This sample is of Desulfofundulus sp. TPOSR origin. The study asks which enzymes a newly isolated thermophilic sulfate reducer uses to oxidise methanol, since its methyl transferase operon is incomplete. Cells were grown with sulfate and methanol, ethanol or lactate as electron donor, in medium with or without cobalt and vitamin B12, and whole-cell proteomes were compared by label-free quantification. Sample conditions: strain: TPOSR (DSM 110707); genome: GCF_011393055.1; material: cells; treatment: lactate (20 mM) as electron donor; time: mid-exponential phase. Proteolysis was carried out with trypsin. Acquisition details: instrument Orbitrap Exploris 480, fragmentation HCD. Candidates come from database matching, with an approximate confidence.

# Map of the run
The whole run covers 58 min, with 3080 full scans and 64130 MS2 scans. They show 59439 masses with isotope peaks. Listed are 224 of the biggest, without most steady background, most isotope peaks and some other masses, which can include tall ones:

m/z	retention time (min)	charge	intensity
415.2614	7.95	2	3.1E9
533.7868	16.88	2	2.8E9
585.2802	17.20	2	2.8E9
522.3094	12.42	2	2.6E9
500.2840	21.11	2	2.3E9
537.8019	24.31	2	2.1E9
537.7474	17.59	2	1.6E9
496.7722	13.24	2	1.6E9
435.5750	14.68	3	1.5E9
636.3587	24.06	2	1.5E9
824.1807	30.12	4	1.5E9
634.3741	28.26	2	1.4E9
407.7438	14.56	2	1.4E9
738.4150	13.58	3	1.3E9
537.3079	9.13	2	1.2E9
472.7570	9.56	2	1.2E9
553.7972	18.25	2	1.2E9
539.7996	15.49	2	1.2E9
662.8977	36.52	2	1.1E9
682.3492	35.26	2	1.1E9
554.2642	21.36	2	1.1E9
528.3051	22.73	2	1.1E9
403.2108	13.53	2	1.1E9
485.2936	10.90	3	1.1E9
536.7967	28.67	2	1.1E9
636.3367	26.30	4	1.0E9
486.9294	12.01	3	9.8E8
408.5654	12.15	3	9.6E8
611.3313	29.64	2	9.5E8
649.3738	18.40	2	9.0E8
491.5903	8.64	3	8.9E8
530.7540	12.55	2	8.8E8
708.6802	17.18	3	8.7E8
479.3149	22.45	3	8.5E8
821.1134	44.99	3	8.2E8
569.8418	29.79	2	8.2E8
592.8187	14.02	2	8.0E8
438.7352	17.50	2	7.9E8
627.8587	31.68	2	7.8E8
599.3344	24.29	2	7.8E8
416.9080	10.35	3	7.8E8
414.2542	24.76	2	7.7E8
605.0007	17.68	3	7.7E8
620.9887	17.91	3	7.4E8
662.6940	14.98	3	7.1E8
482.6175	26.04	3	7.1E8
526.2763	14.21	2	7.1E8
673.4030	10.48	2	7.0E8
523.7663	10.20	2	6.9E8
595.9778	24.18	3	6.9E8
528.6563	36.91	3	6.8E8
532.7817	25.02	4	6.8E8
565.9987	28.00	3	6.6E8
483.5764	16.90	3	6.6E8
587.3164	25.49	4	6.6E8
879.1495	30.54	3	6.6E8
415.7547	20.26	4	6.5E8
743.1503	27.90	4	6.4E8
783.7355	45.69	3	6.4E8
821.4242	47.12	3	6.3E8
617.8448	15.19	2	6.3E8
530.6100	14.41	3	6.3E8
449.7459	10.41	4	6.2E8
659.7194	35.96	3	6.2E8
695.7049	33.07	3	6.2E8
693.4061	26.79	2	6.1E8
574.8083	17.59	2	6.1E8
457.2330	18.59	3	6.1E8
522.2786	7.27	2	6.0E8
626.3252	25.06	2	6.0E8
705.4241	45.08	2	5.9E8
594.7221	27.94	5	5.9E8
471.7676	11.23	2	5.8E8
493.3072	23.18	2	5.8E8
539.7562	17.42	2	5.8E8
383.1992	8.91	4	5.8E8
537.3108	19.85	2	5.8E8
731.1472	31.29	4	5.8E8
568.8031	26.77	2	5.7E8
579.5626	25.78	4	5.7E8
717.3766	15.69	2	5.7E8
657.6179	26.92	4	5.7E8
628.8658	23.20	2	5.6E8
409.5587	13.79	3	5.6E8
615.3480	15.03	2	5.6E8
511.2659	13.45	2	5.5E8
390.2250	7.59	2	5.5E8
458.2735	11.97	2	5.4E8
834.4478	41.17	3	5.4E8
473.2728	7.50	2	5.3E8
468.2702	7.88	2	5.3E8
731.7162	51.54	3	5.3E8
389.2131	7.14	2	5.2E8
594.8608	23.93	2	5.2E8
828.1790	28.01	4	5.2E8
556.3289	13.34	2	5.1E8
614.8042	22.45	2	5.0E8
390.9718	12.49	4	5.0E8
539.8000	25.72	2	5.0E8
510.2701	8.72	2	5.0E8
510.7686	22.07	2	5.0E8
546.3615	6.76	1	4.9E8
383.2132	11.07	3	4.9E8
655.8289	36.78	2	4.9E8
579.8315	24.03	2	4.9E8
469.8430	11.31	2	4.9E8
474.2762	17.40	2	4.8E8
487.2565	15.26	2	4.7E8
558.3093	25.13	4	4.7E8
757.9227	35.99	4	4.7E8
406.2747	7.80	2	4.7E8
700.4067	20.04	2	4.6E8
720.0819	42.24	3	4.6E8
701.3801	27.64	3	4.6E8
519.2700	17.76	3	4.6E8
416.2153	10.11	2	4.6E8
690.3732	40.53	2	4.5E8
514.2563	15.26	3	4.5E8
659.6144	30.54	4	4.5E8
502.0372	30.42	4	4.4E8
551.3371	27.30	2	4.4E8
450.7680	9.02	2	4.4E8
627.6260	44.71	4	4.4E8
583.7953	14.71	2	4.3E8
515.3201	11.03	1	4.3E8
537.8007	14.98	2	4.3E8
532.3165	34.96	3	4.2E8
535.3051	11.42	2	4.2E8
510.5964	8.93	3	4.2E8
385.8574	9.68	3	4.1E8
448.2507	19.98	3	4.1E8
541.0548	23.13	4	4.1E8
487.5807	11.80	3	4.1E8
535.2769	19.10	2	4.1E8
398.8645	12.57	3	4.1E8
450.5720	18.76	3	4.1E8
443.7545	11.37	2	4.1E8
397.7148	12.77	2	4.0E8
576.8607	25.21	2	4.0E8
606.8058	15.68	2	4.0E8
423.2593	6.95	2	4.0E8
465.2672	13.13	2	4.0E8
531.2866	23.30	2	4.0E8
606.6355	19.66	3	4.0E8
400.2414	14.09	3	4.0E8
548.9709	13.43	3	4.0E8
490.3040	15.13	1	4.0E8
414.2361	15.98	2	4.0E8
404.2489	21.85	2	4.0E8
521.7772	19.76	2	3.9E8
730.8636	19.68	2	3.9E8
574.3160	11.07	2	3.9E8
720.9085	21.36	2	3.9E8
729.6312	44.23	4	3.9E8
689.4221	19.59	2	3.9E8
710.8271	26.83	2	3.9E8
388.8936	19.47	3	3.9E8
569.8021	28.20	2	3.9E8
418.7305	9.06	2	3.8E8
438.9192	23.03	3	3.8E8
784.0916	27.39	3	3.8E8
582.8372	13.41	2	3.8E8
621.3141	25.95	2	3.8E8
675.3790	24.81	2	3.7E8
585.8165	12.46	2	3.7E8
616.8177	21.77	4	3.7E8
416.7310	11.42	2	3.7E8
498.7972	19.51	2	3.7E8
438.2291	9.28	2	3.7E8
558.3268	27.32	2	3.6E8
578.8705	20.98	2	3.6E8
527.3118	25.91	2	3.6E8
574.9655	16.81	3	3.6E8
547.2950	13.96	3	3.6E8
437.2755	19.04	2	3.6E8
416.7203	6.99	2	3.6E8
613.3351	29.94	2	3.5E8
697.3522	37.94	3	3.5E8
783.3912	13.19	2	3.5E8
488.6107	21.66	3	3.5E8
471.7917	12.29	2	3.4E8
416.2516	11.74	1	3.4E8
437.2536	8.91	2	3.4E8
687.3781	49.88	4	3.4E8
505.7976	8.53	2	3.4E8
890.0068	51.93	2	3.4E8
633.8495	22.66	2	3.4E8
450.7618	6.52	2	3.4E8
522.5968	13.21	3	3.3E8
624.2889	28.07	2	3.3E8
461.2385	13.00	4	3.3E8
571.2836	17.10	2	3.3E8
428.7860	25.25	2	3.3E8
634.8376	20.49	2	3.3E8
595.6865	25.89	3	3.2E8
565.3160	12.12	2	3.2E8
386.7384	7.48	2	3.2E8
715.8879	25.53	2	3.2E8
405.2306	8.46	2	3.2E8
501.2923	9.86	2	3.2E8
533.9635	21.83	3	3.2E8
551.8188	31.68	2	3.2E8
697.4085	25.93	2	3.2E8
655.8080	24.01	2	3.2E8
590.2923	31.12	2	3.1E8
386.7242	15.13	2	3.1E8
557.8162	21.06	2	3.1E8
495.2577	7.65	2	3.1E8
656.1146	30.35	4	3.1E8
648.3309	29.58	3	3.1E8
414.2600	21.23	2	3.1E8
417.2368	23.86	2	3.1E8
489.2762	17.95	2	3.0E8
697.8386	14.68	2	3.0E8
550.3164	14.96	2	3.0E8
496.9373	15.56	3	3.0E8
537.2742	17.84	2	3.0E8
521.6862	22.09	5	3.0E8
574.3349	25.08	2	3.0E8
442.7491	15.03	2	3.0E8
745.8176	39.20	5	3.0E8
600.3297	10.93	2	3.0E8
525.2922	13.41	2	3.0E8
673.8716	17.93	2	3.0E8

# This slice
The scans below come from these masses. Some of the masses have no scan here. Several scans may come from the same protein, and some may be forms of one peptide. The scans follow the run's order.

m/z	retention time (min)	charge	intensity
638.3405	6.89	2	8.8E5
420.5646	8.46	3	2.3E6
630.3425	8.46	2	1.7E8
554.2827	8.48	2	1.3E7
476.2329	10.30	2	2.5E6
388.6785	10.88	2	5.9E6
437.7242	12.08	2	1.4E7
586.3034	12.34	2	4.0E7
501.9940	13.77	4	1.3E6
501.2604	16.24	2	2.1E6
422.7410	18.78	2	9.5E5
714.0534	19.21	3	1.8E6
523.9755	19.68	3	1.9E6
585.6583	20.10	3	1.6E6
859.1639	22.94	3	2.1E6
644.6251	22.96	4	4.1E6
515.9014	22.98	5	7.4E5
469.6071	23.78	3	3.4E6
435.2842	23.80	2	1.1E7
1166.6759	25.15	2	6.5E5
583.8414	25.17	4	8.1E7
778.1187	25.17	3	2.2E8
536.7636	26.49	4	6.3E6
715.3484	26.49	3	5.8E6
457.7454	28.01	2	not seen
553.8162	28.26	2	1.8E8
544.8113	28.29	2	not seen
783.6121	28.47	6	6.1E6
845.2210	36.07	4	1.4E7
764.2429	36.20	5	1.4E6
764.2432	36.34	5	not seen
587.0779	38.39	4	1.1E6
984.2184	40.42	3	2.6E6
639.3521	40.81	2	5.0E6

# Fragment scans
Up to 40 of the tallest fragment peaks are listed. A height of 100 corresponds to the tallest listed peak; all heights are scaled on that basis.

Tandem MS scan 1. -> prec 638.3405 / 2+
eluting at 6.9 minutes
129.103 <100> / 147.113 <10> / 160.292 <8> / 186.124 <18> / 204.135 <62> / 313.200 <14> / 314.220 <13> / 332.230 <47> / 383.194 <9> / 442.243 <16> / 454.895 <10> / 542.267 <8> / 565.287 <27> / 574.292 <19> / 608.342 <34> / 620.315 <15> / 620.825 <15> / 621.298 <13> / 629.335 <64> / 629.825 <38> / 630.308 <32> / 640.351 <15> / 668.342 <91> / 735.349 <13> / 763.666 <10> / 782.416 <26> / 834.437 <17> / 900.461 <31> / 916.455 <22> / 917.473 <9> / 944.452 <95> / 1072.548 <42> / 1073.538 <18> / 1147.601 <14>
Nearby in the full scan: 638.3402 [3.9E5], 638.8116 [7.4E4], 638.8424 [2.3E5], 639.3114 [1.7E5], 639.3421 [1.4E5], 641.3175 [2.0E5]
Peptide call: GVREPEP[+15.9949]YKGK (confidence 75%); another sequence or form (confidence 25%)
Fragment ions: 129.103 [a2+], 147.113 [y1+], 186.124 [y2-H2O+], 204.135 [y2+], 313.200 [b3+], 314.220 [y3-H2O+], 332.230 [y3+], 442.243 [b4+], 565.287 [b10++], 608.342 [y5+], 629.335 [precursor-H2O++], 629.825 [precursor-NH3++], 668.342 [b6+], 834.437 [y7+], 916.455 [a8+], 944.452 [b8+], 1072.548 [b9+]

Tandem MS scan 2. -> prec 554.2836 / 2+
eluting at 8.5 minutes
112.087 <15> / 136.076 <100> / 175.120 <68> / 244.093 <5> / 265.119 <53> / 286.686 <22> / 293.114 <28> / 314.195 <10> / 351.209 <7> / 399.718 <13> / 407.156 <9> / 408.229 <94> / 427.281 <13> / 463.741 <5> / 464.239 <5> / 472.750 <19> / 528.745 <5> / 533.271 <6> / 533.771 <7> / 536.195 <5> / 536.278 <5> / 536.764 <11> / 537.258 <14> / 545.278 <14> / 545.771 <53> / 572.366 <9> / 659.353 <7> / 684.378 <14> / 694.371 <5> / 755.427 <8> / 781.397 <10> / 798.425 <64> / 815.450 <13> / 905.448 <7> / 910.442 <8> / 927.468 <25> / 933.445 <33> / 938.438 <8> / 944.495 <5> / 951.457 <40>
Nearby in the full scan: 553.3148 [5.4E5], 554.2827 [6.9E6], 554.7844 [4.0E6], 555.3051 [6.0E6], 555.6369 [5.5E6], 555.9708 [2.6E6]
Peptide call: YENEQIRR (confidence 99%)
Fragment ions: 112.087 [Imm-R-NH3], 136.076 [Imm-Y], 175.120 [y1+], 244.093 [EN internal], 265.119 [a2+], 286.686 [y4++], 293.114 [b2+], 314.195 [y2-NH3+], 351.209 [y5++], 399.718 [y6-NH3++], 407.156 [b3+], 408.229 [y6++], 427.281 [y3-NH3+], 463.741 [y7-H2O++], 464.239 [y7-NH3++], 472.750 [y7++], 545.278 [precursor-H2O++], 545.771 [precursor-NH3++], 572.366 [y4+], 684.378 [y5-NH3+], 798.425 [y6-NH3+], 815.450 [y6+], 905.448 [a7+], 927.468 [y7-NH3+], 933.445 [b7+], 944.495 [y7+]

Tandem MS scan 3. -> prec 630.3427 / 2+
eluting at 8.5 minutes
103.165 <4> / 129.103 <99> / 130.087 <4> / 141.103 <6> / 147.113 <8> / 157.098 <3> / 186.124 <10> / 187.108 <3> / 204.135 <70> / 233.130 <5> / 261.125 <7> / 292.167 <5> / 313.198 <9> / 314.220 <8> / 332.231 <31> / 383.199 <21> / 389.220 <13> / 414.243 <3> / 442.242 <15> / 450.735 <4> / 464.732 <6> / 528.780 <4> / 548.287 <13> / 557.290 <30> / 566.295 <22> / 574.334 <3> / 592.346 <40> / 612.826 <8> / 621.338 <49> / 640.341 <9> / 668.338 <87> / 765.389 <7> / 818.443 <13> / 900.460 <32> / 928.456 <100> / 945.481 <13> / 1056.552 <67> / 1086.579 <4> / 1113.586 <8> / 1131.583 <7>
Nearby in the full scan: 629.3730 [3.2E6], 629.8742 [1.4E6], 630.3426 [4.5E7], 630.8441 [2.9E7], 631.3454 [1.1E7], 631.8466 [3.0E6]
Peptide call: GVREPEPYKGK (confidence 99%)
Fragment ions: 129.103 [a2+], 130.087 [y1-NH3+], 147.113 [y1+], 157.098 [b2+], 186.124 [y2-H2O+], 187.108 [y2-NH3+], 204.135 [y2+], 233.130 [PY-CO internal], 261.125 [PY internal], 292.167 [YK internal], 313.198 [b3+], 314.220 [y3-H2O+], 332.231 [y3+], 383.199 [b7++], 389.220 [PYK internal], 442.242 [b4+], 464.732 [b8++], 528.780 [b9++], 548.287 [b10-H2O++], 557.290 [b10++], 592.346 [y5+], 621.338 [precursor-H2O++], 640.341 [a6+], 668.338 [b6+], 765.389 [b7+], 818.443 [y7+], 900.460 [a8+], 928.456 [b8+], 1056.552 [b9+]

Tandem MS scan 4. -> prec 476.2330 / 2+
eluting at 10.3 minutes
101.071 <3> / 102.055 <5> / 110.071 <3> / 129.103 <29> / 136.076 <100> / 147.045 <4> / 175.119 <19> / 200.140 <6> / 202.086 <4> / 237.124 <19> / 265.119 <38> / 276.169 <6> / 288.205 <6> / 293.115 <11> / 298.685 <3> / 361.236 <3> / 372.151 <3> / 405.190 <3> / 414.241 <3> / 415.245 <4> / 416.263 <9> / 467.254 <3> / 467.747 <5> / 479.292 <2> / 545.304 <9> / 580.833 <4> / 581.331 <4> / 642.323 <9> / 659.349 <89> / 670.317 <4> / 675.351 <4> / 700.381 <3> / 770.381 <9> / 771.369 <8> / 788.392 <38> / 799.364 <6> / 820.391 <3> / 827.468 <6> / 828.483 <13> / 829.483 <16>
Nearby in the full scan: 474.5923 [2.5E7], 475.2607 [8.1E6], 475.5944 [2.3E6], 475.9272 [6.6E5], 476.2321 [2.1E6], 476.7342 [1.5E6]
Compared with scan 2, the neutral mass is about 156.10 Da lighter. Shared peaks include that scan's b2+ and y1+. Moved by the same mass: scan 2's y4+ to 416.263 (y3+ here), y6+ to 659.349 (y5+ here), y7+ to 788.392 (y6+ here).
Peptide call: YENEQIR (confidence 99%)
Fragment ions: 101.071 [Imm-Q], 102.055 [Imm-E], 136.076 [Imm-Y], 175.119 [y1+], 265.119 [a2+], 288.205 [y2+], 293.115 [b2+], 372.151 [NEQ internal], 416.263 [y3+], 545.304 [y4+], 642.323 [y5-NH3+], 659.349 [y5+], 770.381 [y6-H2O+], 771.369 [y6-NH3+], 788.392 [y6+]

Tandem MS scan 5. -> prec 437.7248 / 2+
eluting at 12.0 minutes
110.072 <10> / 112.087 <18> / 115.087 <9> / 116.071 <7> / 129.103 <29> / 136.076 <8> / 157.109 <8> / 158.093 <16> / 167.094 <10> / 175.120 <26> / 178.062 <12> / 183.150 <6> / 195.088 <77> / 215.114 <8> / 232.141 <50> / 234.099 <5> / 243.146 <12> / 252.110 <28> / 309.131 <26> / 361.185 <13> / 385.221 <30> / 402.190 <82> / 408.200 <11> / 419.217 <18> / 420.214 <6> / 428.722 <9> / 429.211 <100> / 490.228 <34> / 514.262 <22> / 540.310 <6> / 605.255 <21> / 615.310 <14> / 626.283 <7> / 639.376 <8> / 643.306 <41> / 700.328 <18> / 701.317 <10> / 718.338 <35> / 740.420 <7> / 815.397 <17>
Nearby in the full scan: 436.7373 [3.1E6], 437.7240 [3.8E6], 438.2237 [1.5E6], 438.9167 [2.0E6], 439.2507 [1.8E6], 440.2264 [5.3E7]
Peptide call: RLDEEGR (confidence 80%); RIDEEGR (confidence 15%)
The sequence fits with Ile and with Leu.
Fragment ions, taking the likeliest candidate: 112.087 [Imm-R-NH3], 157.109 [y1-H2O+], 158.093 [y1-NH3+], 175.120 [y1+], 215.114 [y2-NH3+], 232.141 [y2+], 361.185 [y3+], 385.221 [b3+], 428.722 [precursor-H2O++], 429.211 [precursor-NH3++], 490.228 [y4+], 514.262 [b4+], 605.255 [y5+], 615.310 [a5+], 626.283 [b5-NH3+], 643.306 [b5+], 700.328 [b6+], 701.317 [y6-NH3+], 718.338 [y6+]

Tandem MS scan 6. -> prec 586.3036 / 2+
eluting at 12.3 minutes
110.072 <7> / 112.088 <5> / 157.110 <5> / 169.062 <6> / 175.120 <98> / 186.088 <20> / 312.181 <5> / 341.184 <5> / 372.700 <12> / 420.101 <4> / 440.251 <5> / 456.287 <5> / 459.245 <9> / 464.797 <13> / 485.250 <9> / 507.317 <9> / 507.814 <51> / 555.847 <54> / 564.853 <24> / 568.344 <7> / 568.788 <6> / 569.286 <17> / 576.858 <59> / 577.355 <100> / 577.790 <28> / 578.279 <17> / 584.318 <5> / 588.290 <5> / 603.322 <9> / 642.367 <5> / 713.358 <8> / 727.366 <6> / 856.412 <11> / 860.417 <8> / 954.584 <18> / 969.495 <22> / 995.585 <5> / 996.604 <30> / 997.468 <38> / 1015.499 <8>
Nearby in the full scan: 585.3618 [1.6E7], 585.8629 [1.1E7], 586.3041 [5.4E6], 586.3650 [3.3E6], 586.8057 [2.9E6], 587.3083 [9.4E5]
Peptide call: GQLEREFHR (confidence 99%)
Fragment ions: 110.072 [Imm-H], 112.088 [Imm-R-NH3], 157.110 [y1-H2O+], 169.062 [b2-NH3+], 175.120 [y1+], 186.088 [b2+], 312.181 [y2+], 372.700 [y5++], 459.245 [y3+], 485.250 [y7-NH3++], 577.790 [precursor-NH3++], 584.318 [b5+], 588.290 [y4+], 713.358 [b6+], 727.366 [y5-NH3+], 856.412 [y6-NH3+], 860.417 [b7+], 969.495 [y7-NH3+]

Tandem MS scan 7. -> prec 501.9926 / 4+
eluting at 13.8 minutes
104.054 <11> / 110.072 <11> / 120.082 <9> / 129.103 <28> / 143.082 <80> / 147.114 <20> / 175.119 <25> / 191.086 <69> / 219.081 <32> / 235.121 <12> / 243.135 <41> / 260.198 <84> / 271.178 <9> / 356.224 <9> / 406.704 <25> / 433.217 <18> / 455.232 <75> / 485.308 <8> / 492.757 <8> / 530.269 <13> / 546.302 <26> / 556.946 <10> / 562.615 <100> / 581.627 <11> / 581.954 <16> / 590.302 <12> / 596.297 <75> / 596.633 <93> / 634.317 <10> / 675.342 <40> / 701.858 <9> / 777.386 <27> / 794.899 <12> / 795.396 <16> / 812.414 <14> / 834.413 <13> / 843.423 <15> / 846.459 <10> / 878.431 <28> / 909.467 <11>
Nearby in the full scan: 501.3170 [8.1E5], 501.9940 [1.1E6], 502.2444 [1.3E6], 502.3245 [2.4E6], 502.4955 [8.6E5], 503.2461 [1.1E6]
Peptide call: SMTPWERAHPHEINGSR (confidence 99%)
Fragment ions: 104.054 [Imm-M], 110.072 [Imm-H], 175.119 [y1+], 191.086 [a2+], 219.081 [b2+], 235.121 [HP internal], 243.135 [EI internal], 406.704 [y7++], 433.217 [y4+], 455.232 [y8++], 530.269 [y13+++], 546.302 [y5+], 562.615 [y14+++], 596.297 [y15+++], 596.633 [y15+++ iso1], 675.342 [y6+], 701.858 [y12++], 777.386 [PWERAH internal], 794.899 [y13++], 795.396 [y13++ iso1], 812.414 [y7+], 834.413 [y14-H2O++], 843.423 [y14++], 909.467 [y8+]

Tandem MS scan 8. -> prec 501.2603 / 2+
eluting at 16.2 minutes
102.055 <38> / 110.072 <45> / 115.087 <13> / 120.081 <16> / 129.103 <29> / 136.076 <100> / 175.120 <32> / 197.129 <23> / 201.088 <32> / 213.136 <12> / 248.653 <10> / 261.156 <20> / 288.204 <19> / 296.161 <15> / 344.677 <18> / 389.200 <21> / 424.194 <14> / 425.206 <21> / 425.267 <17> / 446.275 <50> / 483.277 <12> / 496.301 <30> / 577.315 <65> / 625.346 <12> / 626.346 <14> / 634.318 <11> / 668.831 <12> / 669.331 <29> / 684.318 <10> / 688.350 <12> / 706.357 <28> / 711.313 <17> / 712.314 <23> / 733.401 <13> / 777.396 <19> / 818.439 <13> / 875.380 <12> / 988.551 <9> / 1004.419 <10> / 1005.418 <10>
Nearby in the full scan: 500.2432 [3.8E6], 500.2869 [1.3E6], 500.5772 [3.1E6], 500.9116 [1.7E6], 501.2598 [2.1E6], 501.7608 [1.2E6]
Peptide call: [-17.0265]-QLAEMGKGGK (confidence 99%)
Fragment ions: 102.055 [Imm-E], 129.103 [y1-H2O+], 197.129 [a2+], 261.156 [y3+], 296.161 [b3+], 344.677 [y7-H2O++], 389.200 [y8++], 425.206 [b4+], 446.275 [y5+], 577.315 [y6+], 688.350 [y7-H2O+], 706.357 [y7+], 777.396 [y8+]

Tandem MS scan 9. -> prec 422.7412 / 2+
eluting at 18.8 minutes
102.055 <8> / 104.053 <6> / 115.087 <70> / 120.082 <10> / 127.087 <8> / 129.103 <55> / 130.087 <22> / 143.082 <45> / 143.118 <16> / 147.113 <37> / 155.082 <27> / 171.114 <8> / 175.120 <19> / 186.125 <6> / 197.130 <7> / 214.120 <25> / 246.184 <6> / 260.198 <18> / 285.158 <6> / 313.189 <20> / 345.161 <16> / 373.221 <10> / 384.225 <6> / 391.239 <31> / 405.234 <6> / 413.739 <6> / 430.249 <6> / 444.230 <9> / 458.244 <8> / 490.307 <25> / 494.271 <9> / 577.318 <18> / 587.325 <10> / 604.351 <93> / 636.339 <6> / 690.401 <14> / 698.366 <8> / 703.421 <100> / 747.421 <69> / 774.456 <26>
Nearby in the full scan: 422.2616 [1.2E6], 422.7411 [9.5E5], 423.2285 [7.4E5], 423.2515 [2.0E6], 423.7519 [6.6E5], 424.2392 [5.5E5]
Peptide call: PGLGNMKK (confidence 98%)
Fragment ions: 104.053 [Imm-M], 127.087 [a2+], 129.103 [y1-H2O+], 130.087 [y1-NH3+], 147.113 [y1+], 155.082 [b2+], 285.158 [LGN internal], 413.739 [precursor-H2O++], 577.318 [y5+], 690.401 [y6+], 698.366 [b7+], 747.421 [y7+]

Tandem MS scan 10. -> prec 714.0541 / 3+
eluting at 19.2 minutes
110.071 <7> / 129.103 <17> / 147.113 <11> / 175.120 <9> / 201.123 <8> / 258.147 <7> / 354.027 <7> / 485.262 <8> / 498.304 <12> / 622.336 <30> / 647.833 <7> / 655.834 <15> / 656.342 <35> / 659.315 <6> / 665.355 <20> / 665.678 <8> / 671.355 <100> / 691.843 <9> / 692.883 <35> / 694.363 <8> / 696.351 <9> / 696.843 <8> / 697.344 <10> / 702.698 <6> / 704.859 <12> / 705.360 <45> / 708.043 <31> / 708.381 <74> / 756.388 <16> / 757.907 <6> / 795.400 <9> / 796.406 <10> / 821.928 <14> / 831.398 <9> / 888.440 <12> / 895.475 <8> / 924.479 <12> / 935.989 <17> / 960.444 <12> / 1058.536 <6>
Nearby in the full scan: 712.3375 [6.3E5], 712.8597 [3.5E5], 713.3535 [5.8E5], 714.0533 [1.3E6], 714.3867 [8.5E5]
Peptide call: IRLDEEGRLVVERPSDEK (confidence 90%)
Fragment ions: 129.103 [y1-H2O+], 147.113 [y1+], 258.147 [y2-H2O+], 485.262 [b8++], 498.304 [b4+], 692.883 [y12++], 708.043 [precursor-H2O+++], 708.381 [precursor-NH3+++], 756.388 [b6+], 795.400 [b7-H2O+], 821.928 [y14++], 924.479 [b16-NH3++], 935.989 [y16++], 1058.536 [y9+]

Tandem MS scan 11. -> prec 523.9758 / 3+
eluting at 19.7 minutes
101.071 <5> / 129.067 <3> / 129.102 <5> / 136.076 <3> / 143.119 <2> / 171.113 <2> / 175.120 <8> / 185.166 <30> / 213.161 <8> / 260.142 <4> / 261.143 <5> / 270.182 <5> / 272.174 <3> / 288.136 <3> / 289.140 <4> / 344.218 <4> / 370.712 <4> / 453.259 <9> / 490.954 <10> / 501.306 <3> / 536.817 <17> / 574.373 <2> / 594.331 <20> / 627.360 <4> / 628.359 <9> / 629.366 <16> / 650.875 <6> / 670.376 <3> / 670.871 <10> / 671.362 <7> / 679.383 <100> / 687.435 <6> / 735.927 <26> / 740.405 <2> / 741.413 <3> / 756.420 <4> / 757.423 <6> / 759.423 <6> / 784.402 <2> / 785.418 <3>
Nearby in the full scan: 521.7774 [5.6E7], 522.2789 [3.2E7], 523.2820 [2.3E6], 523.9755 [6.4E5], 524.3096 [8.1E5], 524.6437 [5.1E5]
Peptide call: VLGLDAAKDSVAVRR (confidence 99%)
Fragment ions: 143.119 [LG-CO internal], 171.113 [LG internal], 175.120 [y1+], 185.166 [a2+], 213.161 [b2+], 270.182 [b3+], 344.218 [y6++], 453.259 [y13+++], 490.954 [y14+++], 501.306 [y9++], 536.817 [y10++], 594.331 [y11++], 650.875 [y12++], 670.376 [y13-H2O++], 670.871 [y13-NH3++], 679.383 [y13++], 687.435 [y6+], 735.927 [y14++]

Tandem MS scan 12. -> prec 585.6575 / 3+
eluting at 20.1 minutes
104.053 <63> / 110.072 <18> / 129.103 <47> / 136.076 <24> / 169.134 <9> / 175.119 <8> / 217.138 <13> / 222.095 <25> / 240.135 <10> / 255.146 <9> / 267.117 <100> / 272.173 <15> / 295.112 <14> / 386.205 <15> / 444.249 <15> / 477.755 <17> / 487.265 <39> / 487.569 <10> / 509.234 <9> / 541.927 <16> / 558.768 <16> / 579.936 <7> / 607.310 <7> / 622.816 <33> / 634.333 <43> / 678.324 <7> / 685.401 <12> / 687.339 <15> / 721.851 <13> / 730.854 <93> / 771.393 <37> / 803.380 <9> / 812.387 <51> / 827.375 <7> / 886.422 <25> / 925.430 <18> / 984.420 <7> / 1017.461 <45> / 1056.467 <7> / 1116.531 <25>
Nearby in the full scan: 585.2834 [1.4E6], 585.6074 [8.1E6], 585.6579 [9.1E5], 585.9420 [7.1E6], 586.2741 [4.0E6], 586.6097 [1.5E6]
Peptide call: no confident match
A peptide near this m/z would explain some peaks: MYSEKVMDHFTNPR (3+), giving 175.119 [y1+], 272.173 [y2+], 295.112 [b2+], 487.265 [y4+], 634.333 [y5+], 771.393 [y6+], 886.422 [y7+], 984.420 [b8+], 1017.461 [y8+], 1116.531 [y9+]

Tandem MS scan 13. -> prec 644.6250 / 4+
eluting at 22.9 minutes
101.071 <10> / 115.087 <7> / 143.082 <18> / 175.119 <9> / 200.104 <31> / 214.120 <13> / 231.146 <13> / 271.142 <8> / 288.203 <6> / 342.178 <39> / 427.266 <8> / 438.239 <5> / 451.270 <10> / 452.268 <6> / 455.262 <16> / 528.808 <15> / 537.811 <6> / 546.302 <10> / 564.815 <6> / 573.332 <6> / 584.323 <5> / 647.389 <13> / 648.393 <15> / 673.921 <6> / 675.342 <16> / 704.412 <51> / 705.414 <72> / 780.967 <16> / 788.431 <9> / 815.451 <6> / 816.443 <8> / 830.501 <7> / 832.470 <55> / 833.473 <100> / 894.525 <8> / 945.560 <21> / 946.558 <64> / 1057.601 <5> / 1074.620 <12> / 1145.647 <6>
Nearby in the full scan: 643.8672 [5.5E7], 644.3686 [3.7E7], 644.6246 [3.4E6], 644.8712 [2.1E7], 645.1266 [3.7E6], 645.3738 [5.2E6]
Peptide call: SRIGKKPIALPQGVDVQIEGNTVR (confidence 90%)
Fragment ions: 101.071 [Imm-Q], 175.119 [y1+], 546.302 [y5+], 673.921 [b13++], 675.342 [y6+], 780.967 [b15++], 788.431 [y7+], 830.501 [b16++], 894.525 [b17++]
Likely interfering peptide: AAAQIQGPVYIR (2+), giving 143.082 [b2+], 214.120 [b3+], 288.203 [y2+], 342.178 [b4+], 451.270 [y3+], 455.262 [b5+], 647.389 [y5+], 704.412 [y6+], 832.470 [y7+], 945.560 [y8+]

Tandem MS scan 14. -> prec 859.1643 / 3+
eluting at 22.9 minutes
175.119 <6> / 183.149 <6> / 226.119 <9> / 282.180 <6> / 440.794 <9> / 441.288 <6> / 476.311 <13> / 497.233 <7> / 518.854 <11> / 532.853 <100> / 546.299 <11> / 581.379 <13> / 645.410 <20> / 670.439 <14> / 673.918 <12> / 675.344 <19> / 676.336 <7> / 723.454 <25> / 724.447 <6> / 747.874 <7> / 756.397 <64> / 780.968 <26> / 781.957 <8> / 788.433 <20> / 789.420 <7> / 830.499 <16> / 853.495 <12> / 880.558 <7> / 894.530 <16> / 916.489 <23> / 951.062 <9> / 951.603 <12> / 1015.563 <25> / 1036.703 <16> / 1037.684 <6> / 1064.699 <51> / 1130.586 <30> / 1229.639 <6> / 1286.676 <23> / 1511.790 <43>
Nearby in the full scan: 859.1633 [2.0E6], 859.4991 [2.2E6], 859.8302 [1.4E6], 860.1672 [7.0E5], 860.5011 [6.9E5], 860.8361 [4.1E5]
The same neutral mass as scan 13, in a different charge state and at about the same time. The peaks in common include scan 13's b13++, b15++, b16++, b17++, y1+, y5+, y6+ and y7+.
Peptide call: SRIGKKPIALPQGVDVQIEGNTVR (confidence 99%)
Fragment ions: 175.119 [y1+], 226.119 [PQ internal], 282.180 [PIA internal], 440.794 [b8++], 476.311 [b9++], 497.233 [PQGVD internal], 532.853 [b10++], 546.299 [y5+], 581.379 [b11++], 645.410 [b12++], 670.439 [b6+], 673.918 [b13++], 675.344 [y6+], 723.454 [b14++], 747.874 [y14-NH3++], 756.397 [y14++], 780.968 [b15++], 788.433 [y7+], 830.499 [b16++], 853.495 [precursor-NH3+++], 894.530 [b17++], 916.489 [y8+], 951.062 [b18++], 951.603 [b9+], 1015.563 [y9+], 1036.703 [a10+], 1064.699 [b10+], 1130.586 [y10+], 1229.639 [y11+], 1286.676 [y12+], 1511.790 [y14+]

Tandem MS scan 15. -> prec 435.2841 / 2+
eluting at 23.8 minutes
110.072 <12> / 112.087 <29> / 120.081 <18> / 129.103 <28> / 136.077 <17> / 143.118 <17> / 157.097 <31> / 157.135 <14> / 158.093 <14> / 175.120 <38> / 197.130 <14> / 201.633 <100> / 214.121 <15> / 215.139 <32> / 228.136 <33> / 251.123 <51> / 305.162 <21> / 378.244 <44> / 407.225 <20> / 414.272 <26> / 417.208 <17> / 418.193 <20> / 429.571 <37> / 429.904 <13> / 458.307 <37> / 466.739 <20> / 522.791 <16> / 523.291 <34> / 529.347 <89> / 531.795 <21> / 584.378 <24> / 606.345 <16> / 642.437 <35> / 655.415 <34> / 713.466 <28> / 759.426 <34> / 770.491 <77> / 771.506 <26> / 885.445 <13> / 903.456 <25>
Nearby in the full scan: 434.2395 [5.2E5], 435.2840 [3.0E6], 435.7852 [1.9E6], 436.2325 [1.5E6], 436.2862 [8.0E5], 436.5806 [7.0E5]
Peptide call: VGALAAVIR (confidence 99%)
Fragment ions: 112.087 [Imm-R-NH3], 129.103 [a2+], 157.097 [b2+], 158.093 [y1-NH3+], 175.120 [y1+], 228.136 [b3+], 458.307 [y4+], 529.347 [y5+], 642.437 [y6+], 713.466 [y7+], 770.491 [y8+]

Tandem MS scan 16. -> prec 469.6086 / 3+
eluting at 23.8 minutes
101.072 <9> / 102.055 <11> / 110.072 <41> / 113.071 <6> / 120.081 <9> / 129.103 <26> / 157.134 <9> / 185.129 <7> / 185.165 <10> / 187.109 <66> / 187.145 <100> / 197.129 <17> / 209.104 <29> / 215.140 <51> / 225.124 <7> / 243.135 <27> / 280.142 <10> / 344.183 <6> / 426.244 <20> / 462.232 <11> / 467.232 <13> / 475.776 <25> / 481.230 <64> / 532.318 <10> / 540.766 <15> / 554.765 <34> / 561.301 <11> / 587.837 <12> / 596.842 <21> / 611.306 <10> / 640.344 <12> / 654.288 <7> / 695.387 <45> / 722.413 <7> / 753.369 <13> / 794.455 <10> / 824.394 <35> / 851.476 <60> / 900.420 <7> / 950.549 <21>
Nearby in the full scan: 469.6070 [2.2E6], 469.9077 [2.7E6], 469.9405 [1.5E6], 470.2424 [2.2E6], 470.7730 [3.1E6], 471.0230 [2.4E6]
Peptide call: TLELVGVGYRATK (confidence 99%)
Fragment ions: 102.055 [Imm-E], 129.103 [y1-H2O+], 187.145 [a2+], 197.129 [b2-H2O+], 215.140 [b2+], 225.124 [LE-H2O internal], 243.135 [LE internal], 344.183 [b3+], 426.244 [y8++], 475.776 [y9++], 532.318 [y10++], 587.837 [y11-H2O++], 596.842 [y11++], 695.387 [y6+], 794.455 [y7+], 851.476 [y8+], 950.549 [y9+]

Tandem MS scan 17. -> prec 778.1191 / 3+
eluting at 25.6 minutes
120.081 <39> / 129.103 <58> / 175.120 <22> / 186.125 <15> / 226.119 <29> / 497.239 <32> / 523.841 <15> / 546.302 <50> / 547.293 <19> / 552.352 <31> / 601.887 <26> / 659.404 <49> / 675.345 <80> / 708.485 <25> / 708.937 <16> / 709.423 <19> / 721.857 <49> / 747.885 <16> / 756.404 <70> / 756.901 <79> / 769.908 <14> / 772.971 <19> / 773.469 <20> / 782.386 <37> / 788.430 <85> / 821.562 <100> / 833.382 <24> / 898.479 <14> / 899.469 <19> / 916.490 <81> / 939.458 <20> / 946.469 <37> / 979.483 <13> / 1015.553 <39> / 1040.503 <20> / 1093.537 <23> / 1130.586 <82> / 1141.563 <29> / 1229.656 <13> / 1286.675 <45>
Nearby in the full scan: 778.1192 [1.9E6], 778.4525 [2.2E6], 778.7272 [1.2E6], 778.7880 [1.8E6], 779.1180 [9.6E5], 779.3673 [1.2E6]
Compared with scan 13, this peptide measures about 243.14 Da lighter. Recurring here: that scan's y1+, y5+, y6+ and y7+. Moved by the same mass, divided by the ion's charge: scan 13's b13++ to 552.352 (b11++ here), b15++ to 659.404 (b13++ here), b16++ to 708.937 (b14++ here), b17++ to 772.971 (b15++ here).
Peptide call: IGKKPIALPQGVDVQIEGNTVR (confidence 99%)
Fragment ions: 175.120 [y1+], 186.125 [GK internal], 226.119 [PQ internal], 497.239 [PQGVD internal], 523.841 [b10++], 546.302 [y5+], 552.352 [b11++], 601.887 [b12++], 659.404 [b13++], 675.345 [y6+], 708.485 [b7+], 708.937 [b14++], 747.885 [y14-NH3++], 756.404 [y14++], 756.901 [y14++ iso1], 772.971 [b15++], 773.469 [b15++ iso1], 788.430 [y7+], 821.562 [b8+], 898.479 [y8-H2O+], 899.469 [y8-NH3+], 916.490 [y8+], 1015.553 [y9+], 1130.586 [y10+], 1229.656 [y11+], 1286.675 [y12+]

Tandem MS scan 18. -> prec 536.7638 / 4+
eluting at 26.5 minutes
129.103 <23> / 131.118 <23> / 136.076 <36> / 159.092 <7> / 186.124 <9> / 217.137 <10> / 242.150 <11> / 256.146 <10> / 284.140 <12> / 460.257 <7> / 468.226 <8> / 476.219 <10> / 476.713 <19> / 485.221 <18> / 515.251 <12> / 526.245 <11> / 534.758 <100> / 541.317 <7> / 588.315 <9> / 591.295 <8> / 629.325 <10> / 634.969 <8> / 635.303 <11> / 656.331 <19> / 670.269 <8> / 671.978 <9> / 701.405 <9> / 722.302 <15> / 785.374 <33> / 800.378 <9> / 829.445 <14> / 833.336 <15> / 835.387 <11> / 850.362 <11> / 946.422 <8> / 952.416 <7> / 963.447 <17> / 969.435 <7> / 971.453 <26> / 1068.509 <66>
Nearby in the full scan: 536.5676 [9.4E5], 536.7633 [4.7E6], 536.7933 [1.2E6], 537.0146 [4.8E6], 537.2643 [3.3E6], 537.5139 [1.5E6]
Peptide call: LQGKEDEYIPWEMRHNV (confidence 90%)
Fragment ions: 136.076 [Imm-Y], 159.092 [Imm-W], 186.124 [GK internal], 242.150 [b2+], 256.146 [PW-CO internal], 284.140 [PW internal], 526.245 [y8-NH3++], 534.758 [y8++], 591.295 [y9++], 634.969 [y15+++], 635.303 [y15+++ iso1], 656.331 [y5+], 785.374 [y6+], 800.378 [b7+], 946.422 [b8-NH3+], 963.447 [b8+], 971.453 [y7+], 1068.509 [y8+]

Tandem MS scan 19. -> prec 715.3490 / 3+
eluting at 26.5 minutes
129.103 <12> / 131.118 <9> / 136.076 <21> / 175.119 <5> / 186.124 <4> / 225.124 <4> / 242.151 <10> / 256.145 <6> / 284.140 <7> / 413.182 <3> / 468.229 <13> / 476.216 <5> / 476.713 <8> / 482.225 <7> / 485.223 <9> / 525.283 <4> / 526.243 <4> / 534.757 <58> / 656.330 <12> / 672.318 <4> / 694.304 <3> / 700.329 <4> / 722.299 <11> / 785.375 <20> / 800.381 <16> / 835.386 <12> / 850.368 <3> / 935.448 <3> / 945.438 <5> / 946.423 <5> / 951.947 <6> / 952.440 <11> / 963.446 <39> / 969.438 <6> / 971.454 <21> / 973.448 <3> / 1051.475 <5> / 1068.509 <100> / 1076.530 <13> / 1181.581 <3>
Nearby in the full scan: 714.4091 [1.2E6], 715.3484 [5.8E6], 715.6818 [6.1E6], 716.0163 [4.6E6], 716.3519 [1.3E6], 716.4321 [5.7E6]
Same neutral mass as scan 18, in a different charge state and at about the same time. Shared peaks include scan 18's b2+, b7+, b8+, y5+, y6+, y7+, y8+ and y8++.
Peptide call: LQGKEDEYIPWEMRHNV (confidence 99%)
Fragment ions: 136.076 [Imm-Y], 186.124 [GK internal], 225.124 [b2-NH3+], 242.151 [b2+], 256.145 [PW-CO internal], 284.140 [PW internal], 413.182 [PWE internal], 482.225 [b8++], 526.243 [y8-NH3++], 534.757 [y8++], 656.330 [y5+], 700.329 [PWEMR internal], 785.375 [y6+], 800.381 [b7+], 935.448 [a8+], 945.438 [b8-H2O+], 946.423 [b8-NH3+], 951.947 [y15++], 963.446 [b8+], 971.454 [y7+], 1051.475 [y8-NH3+], 1068.509 [y8+], 1076.530 [b9+], 1181.581 [y9+]

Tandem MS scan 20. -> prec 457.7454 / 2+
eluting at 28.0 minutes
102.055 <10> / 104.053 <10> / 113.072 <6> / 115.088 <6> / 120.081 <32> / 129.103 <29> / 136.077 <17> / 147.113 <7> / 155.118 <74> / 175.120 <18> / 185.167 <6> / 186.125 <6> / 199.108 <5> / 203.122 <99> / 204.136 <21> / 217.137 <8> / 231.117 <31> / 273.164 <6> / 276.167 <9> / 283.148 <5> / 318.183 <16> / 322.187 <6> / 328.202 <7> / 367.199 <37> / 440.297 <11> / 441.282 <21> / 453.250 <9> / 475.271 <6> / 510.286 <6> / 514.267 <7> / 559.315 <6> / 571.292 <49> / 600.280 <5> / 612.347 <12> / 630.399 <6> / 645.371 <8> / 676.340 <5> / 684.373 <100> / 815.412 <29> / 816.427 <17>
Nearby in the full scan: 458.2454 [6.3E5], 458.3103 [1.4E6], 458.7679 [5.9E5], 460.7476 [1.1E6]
Peptide call: VMLGFYGK (confidence 99%)
Fragment ions: 104.053 [Imm-M], 120.081 [Imm-F], 129.103 [y1-H2O+], 136.077 [Imm-Y], 147.113 [y1+], 186.125 [y2-H2O+], 203.122 [a2+], 204.136 [y2+], 231.117 [b2+], 318.183 [LGF internal], 367.199 [y3+], 514.267 [y4+], 571.292 [y5+], 684.373 [y6+], 815.412 [y7+]

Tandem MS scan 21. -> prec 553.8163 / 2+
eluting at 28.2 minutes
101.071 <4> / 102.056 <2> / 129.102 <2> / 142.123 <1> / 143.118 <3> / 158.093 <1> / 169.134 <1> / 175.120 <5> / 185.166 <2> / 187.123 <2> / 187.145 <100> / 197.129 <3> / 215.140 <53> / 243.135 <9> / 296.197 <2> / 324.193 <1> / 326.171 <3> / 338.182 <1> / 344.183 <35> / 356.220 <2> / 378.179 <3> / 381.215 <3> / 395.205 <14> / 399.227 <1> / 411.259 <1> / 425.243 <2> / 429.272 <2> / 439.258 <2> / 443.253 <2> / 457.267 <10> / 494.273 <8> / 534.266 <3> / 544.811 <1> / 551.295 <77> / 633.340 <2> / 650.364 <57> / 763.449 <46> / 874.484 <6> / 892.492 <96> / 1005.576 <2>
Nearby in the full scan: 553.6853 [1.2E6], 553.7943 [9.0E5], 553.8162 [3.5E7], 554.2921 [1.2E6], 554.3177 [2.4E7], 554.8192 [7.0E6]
Compared with scan 16, the neutral mass is about 300.19 Da lighter. The peaks in common include scan 16's b2+ and b3+. Shifted by that mass: that scan's y6+ to 395.205 (y3+ here), y7+ to 494.273 (y4+ here), y8+ to 551.295 (y5+ here), y9+ to 650.364 (y6+ here).
Peptide call: TLELVGVGYR (confidence 99%)
Fragment ions: 102.056 [Imm-E], 158.093 [y1-NH3+], 175.120 [y1+], 187.145 [a2+], 197.129 [b2-H2O+], 215.140 [b2+], 243.135 [LE internal], 326.171 [b3-H2O+], 338.182 [y2+], 344.183 [b3+], 356.220 [LEL internal], 378.179 [y3-NH3+], 395.205 [y3+], 399.227 [ELVG internal], 429.272 [a4+], 439.258 [b4-H2O+], 457.267 [b4+], 494.273 [y4+], 534.266 [y5-NH3+], 544.811 [precursor-H2O++], 551.295 [y5+], 633.340 [y6-NH3+], 650.364 [y6+], 763.449 [y7+], 874.484 [y8-H2O+], 892.492 [y8+], 1005.576 [y9+]

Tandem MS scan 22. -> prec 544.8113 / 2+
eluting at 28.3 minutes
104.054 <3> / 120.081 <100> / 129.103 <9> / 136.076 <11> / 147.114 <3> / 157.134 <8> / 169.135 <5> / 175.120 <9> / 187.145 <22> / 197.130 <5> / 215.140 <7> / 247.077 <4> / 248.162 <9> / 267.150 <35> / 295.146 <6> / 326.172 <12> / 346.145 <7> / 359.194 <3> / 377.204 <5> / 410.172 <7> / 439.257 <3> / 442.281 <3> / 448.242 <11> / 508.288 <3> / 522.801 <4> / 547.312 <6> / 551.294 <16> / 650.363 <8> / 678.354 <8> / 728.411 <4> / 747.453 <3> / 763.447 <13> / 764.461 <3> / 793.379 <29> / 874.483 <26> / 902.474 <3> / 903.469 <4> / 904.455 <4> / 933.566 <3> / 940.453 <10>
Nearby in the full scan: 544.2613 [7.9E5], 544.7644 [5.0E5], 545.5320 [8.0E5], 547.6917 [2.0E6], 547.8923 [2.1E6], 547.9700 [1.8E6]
Against scan 21, the neutral mass is about 18.01 Da lighter. The peaks in common include that scan's b2+, y1+, y5+, y6+ and y7+. Shifted by that mass: that scan's b3+ to 326.172, b4+ to 439.257, y8+ to 874.483.
Peptide call: TLE[-18.0106]LVGVGYR (confidence 90%)
Fragment ions: 136.076 [Imm-Y], 175.120 [y1+], 187.145 [a2+], 197.130 [b2-H2O+], 215.140 [b2+], 326.172 [b3+], 439.257 [b4+], 551.294 [y5+], 650.363 [y6+], 763.447 [y7+], 874.483 [y8+]

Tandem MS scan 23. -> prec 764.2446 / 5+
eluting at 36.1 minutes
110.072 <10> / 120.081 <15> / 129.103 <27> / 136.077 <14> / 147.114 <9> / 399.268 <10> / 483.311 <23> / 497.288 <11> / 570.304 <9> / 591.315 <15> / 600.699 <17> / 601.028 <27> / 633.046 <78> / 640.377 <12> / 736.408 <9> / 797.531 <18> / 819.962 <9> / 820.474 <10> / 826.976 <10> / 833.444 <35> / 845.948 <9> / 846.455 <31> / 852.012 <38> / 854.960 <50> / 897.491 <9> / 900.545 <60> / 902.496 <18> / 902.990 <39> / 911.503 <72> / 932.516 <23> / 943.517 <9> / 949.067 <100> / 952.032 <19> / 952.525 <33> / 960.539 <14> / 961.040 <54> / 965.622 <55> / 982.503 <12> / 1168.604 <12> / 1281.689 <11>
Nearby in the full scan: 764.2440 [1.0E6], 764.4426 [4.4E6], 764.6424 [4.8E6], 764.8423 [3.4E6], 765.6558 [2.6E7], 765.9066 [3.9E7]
Peptide call: QGNKLVLSVGYSHPVEIVPPPGLEIEVPAPNKIVVK (confidence 90%)
Fragment ions: 110.072 [Imm-H], 129.103 [y1-H2O+], 136.077 [Imm-Y], 147.114 [y1+], 399.268 [y7++], 483.311 [y9++], 570.304 [b16+++], 591.315 [PPPGLE internal], 600.699 [y17+++], 601.028 [y17+++ iso1], 633.046 [y18+++], 640.377 [b6+], 797.531 [y7+], 845.948 [b16-H2O++], 846.455 [b16-NH3++], 852.012 [y16++], 854.960 [b16++], 900.545 [y17++], 902.496 [b17-H2O++], 902.990 [b17-NH3++], 911.503 [b17++], 949.067 [y18++], 952.032 [b18-H2O++], 952.525 [b18-NH3++], 961.040 [b18++], 965.622 [y9+]

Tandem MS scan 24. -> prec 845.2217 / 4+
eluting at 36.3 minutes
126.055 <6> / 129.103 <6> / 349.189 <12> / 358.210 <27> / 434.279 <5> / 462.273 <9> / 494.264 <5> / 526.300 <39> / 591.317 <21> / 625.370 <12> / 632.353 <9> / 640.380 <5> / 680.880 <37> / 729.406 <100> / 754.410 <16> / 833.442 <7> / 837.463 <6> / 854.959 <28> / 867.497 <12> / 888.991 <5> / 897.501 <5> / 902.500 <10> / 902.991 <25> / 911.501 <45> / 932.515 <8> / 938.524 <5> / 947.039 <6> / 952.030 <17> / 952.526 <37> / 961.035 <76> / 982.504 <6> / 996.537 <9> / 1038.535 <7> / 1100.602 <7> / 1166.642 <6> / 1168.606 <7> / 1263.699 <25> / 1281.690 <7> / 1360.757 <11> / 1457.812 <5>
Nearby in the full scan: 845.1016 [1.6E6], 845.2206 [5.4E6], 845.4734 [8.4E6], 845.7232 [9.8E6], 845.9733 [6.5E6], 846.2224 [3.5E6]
Against scan 23, this peptide measures about 439.33 Da lighter. Recurring here: that scan's b6+, b16++, b17++ and b18++. Shifted by that mass, divided by the ion's charge: that scan's y7+ to 358.210 (y3+ here), y9+ to 526.300 (y5+ here), y16++ to 632.353 (y12++ here), y17++ to 680.880 (y13++ here), y18++ to 729.406 (y14++ here).
Peptide call: QGNKLVLSVGYSHPVEIVPPPGLEIEVPAPNK (confidence 90%)
Fragment ions: 129.103 [y1-H2O+], 349.189 [PPPG internal], 358.210 [y3+], 462.273 [PPPGL internal], 494.264 [PPGLE internal], 526.300 [y5+], 591.317 [PPPGLE internal], 625.370 [y6+], 632.353 [y12++], 640.380 [b6+], 680.880 [y13++], 729.406 [y14++], 754.410 [y7+], 854.959 [b16++], 867.497 [y8+], 902.500 [b17-H2O++], 902.991 [b17-NH3++], 911.501 [b17++], 952.030 [b18-H2O++], 952.526 [b18-NH3++], 961.035 [b18++], 996.537 [y9+], 1166.642 [y11+], 1263.699 [y12+], 1360.757 [y13+], 1457.812 [y14+]

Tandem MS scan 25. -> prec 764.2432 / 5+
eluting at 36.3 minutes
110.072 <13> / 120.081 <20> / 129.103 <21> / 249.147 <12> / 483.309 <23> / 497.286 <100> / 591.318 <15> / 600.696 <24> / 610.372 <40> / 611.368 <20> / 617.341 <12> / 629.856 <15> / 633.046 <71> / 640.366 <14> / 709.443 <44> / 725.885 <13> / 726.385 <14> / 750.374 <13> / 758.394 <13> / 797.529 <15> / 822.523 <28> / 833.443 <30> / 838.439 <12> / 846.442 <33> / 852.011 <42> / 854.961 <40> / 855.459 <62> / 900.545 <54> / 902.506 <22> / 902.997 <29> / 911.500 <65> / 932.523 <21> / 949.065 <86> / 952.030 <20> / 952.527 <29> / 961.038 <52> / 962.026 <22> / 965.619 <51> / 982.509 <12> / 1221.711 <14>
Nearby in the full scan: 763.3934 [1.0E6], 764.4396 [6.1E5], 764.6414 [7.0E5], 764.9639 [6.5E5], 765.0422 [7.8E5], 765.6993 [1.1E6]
Same precursor as scan 23 and at about the same time. Shared peaks include that scan's y7+, y9+, y9++, y16++, y17++, y17+++, y18++ and y18+++.
Peptide call: QGNKLVLSVGYSHPVEIVPPPGLEIEVPAPNKIVVK (confidence 60%); another sequence or form (confidence 40%)
Fragment ions: 110.072 [Imm-H], 129.103 [y1-H2O+], 483.309 [y9++], 591.318 [PPPGLE internal], 600.696 [y17+++], 633.046 [y18+++], 797.529 [y7+], 846.442 [b16-NH3++], 852.011 [y16++], 854.961 [b16++], 855.459 [b16++ iso1], 900.545 [y17++], 902.506 [b17-H2O++], 902.997 [b17-NH3++], 911.500 [b17++], 949.065 [y18++], 952.030 [b18-H2O++], 952.527 [b18-NH3++], 961.038 [b18++], 965.619 [y9+]

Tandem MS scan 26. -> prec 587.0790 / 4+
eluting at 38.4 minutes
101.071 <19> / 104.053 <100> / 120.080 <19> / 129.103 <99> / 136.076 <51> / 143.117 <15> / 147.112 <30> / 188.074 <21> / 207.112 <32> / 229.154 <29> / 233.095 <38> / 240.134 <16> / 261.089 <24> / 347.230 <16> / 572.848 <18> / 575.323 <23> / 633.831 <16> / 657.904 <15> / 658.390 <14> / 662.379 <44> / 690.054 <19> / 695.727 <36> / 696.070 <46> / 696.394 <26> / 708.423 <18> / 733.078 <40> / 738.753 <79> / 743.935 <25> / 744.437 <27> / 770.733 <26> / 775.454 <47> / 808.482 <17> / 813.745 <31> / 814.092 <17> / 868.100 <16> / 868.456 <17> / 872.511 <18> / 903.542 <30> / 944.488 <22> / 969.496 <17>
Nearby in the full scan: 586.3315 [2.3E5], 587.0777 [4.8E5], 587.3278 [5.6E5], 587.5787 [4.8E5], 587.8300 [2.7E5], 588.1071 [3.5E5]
Peptide call: MENNLEKATGILQKLSVESLK (confidence 99%)
Fragment ions: 101.071 [Imm-Q], 104.053 [Imm-M], 129.103 [y1-H2O+], 147.112 [y1+], 233.095 [a2+], 261.089 [b2+], 347.230 [y3+], 572.848 [y10++], 657.904 [y12++], 662.379 [y6+], 695.727 [y19+++], 708.423 [y13++], 738.753 [y20+++], 743.935 [y14++], 744.437 [y14++ iso1], 775.454 [y7+], 872.511 [y16++], 903.542 [y8+]

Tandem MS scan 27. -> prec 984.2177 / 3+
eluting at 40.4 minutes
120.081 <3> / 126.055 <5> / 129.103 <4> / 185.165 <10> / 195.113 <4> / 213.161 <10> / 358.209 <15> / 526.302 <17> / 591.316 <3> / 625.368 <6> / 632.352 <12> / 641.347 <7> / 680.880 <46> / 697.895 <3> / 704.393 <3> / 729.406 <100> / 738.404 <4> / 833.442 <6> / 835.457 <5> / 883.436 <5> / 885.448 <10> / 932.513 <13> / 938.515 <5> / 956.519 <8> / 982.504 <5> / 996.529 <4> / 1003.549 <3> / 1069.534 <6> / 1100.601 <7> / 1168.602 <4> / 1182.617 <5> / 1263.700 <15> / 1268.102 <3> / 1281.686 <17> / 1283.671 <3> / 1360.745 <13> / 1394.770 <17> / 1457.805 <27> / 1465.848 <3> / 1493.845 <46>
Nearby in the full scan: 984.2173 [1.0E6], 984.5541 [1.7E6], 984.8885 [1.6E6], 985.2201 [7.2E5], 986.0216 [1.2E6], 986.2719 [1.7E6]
Relative to scan 24, this peptide measures about 427.23 Da lighter. Shared peaks include that scan's y5+, y6+, y12+, y12++, y13+, y13++, y14+ and y14++. Moved by the same mass, divided by the ion's charge: that scan's b16++ to 641.347 (b12++ here), b17++ to 697.895 (b13++ here).
Peptide call: LVLSVGYSHPVEIVPPPGLEIEVPAPNK (confidence 90%)
Fragment ions: 129.103 [y1-H2O+], 185.165 [a2+], 195.113 [PP internal], 213.161 [b2+], 358.209 [y3+], 526.302 [y5+], 591.316 [PPPGLE internal], 625.368 [y6+], 632.352 [y12++], 641.347 [b12++], 680.880 [y13++], 697.895 [b13++], 729.406 [y14++], 938.515 [b9-H2O+], 956.519 [b9+], 1263.700 [y12+], 1281.686 [b12+], 1360.745 [y13+], 1394.770 [b13+], 1457.805 [y14+], 1465.848 [a14+], 1493.845 [b14+]

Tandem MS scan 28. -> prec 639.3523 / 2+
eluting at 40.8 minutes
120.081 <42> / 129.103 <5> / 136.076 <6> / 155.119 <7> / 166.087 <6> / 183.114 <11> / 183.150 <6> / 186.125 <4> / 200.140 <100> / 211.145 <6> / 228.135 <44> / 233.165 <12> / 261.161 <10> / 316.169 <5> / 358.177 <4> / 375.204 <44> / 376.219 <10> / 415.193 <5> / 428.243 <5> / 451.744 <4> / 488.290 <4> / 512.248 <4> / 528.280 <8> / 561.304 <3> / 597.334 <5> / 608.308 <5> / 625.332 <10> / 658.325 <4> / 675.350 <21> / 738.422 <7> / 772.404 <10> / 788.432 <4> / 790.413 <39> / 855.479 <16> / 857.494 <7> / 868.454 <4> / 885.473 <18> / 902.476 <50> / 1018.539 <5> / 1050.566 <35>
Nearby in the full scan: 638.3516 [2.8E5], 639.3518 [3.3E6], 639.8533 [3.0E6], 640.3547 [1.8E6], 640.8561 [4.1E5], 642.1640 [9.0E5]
Peptide call: NLFLGKDNPLF (confidence 99%)
Fragment ions: 120.081 [Imm-F], 166.087 [y1+], 183.150 [PL-CO internal], 186.125 [GK internal], 200.140 [a2+], 211.145 [PL internal], 228.135 [b2+], 261.161 [y2-H2O+], 358.177 [b3-NH3+], 375.204 [b3+], 415.193 [GKDN internal], 451.744 [b8++], 488.290 [b4+], 528.280 [b5-NH3+], 772.404 [y7-H2O+], 788.432 [b7+], 790.413 [y7+], 902.476 [b8+], 1050.566 [y9+]

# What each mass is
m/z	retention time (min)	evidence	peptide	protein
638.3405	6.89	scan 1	GVREPEP[+15.9949]YKGK (uncertain)	rplF, if the peptide is right
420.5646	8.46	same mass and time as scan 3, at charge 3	GVREPEPYKGK	rplF
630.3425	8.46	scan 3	GVREPEPYKGK	rplF
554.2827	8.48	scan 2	YENEQIRR	rplF
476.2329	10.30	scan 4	YENEQIR	rplF
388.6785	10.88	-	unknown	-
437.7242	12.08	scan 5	RLDEEGR (I or L uncertain)	rplF
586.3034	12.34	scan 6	GQLEREFHR	rplF
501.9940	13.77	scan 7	SMTPWERAHPHEINGSR	ffh
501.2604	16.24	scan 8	[-17.0265]-QLAEMGKGGK	ffh
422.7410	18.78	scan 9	PGLGNMKK	ffh
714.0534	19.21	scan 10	IRLDEEGRLVVERPSDEK	rplF
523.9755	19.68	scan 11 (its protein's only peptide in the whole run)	VLGLDAAKDSVAVRR	ABC-2 type transport system ATP-binding protein (A0A1M6LNH8) (rests on one peptide)
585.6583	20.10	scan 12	unknown	-
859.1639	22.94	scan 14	SRIGKKPIALPQGVDVQIEGNTVR	rplF
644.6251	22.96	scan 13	SRIGKKPIALPQGVDVQIEGNTVR	rplF
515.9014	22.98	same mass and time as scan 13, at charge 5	SRIGKKPIALPQGVDVQIEGNTVR	rplF
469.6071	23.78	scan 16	TLELVGVGYRATK	rplF
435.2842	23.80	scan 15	VGALAAVIR	rplF
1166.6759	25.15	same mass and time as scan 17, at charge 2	IGKKPIALPQGVDVQIEGNTVR	rplF
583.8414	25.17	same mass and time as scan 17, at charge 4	IGKKPIALPQGVDVQIEGNTVR	rplF
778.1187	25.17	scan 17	IGKKPIALPQGVDVQIEGNTVR	rplF
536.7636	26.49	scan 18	LQGKEDEYIPWEMRHNV	Uncharacterized protein (A0A6N7IVU3)
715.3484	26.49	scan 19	LQGKEDEYIPWEMRHNV	Uncharacterized protein (A0A6N7IVU3)
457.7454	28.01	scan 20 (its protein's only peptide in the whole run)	VMLGFYGK	ThiS family protein (A0A1M6E9R7) (rests on one peptide)
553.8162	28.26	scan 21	TLELVGVGYR	rplF
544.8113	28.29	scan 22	TLE[-18.0106]LVGVGYR	rplF
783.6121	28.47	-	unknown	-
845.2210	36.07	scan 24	QGNKLVLSVGYSHPVEIVPPPGLEIEVPAPNK	rplF
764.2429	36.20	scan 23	QGNKLVLSVGYSHPVEIVPPPGLEIEVPAPNKIVVK	rplF
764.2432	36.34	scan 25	QGNKLVLSVGYSHPVEIVPPPGLEIEVPAPNKIVVK (uncertain)	rplF, if the peptide is right
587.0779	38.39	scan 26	MENNLEKATGILQKLSVESLK	Uncharacterized protein (A0A6N7IVU3)
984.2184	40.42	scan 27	LVLSVGYSHPVEIVPPPGLEIEVPAPNK	rplF
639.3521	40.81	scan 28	NLFLGKDNPLF	ffh

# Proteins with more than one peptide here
- Scans 2, 3, 4, 5, 6, 10, 13, 14, 15, 16, 17, 21, 22, 23, 24 and 27: 14 peptides of Large ribosomal subunit protein uL6 (rplF, A0A1M6G997, Desulfofundulus thermosubterraneus). These scans cover residues 2-25, 31-39, 43-60, 87-135, 142-161 and 165-172 of its 183 residues. Scans 1 and 25 may belong here too.
- Scans 7, 8, 9 and 28: 4 peptides of Signal recognition particle protein (ffh, A0A1M6KU80, Desulfofundulus thermosubterraneus). These scans cover residues 345-352, 373-389, 420-429 and 437-447 of its 447 residues.
- Scans 18, 19 and 26: 2 peptides of Uncharacterized protein (GFC01_15605, A0A6N7IVU3, Desulfofundulus thermobenzoicus). These scans cover residues 1-21 and 60-76 of its 76 residues.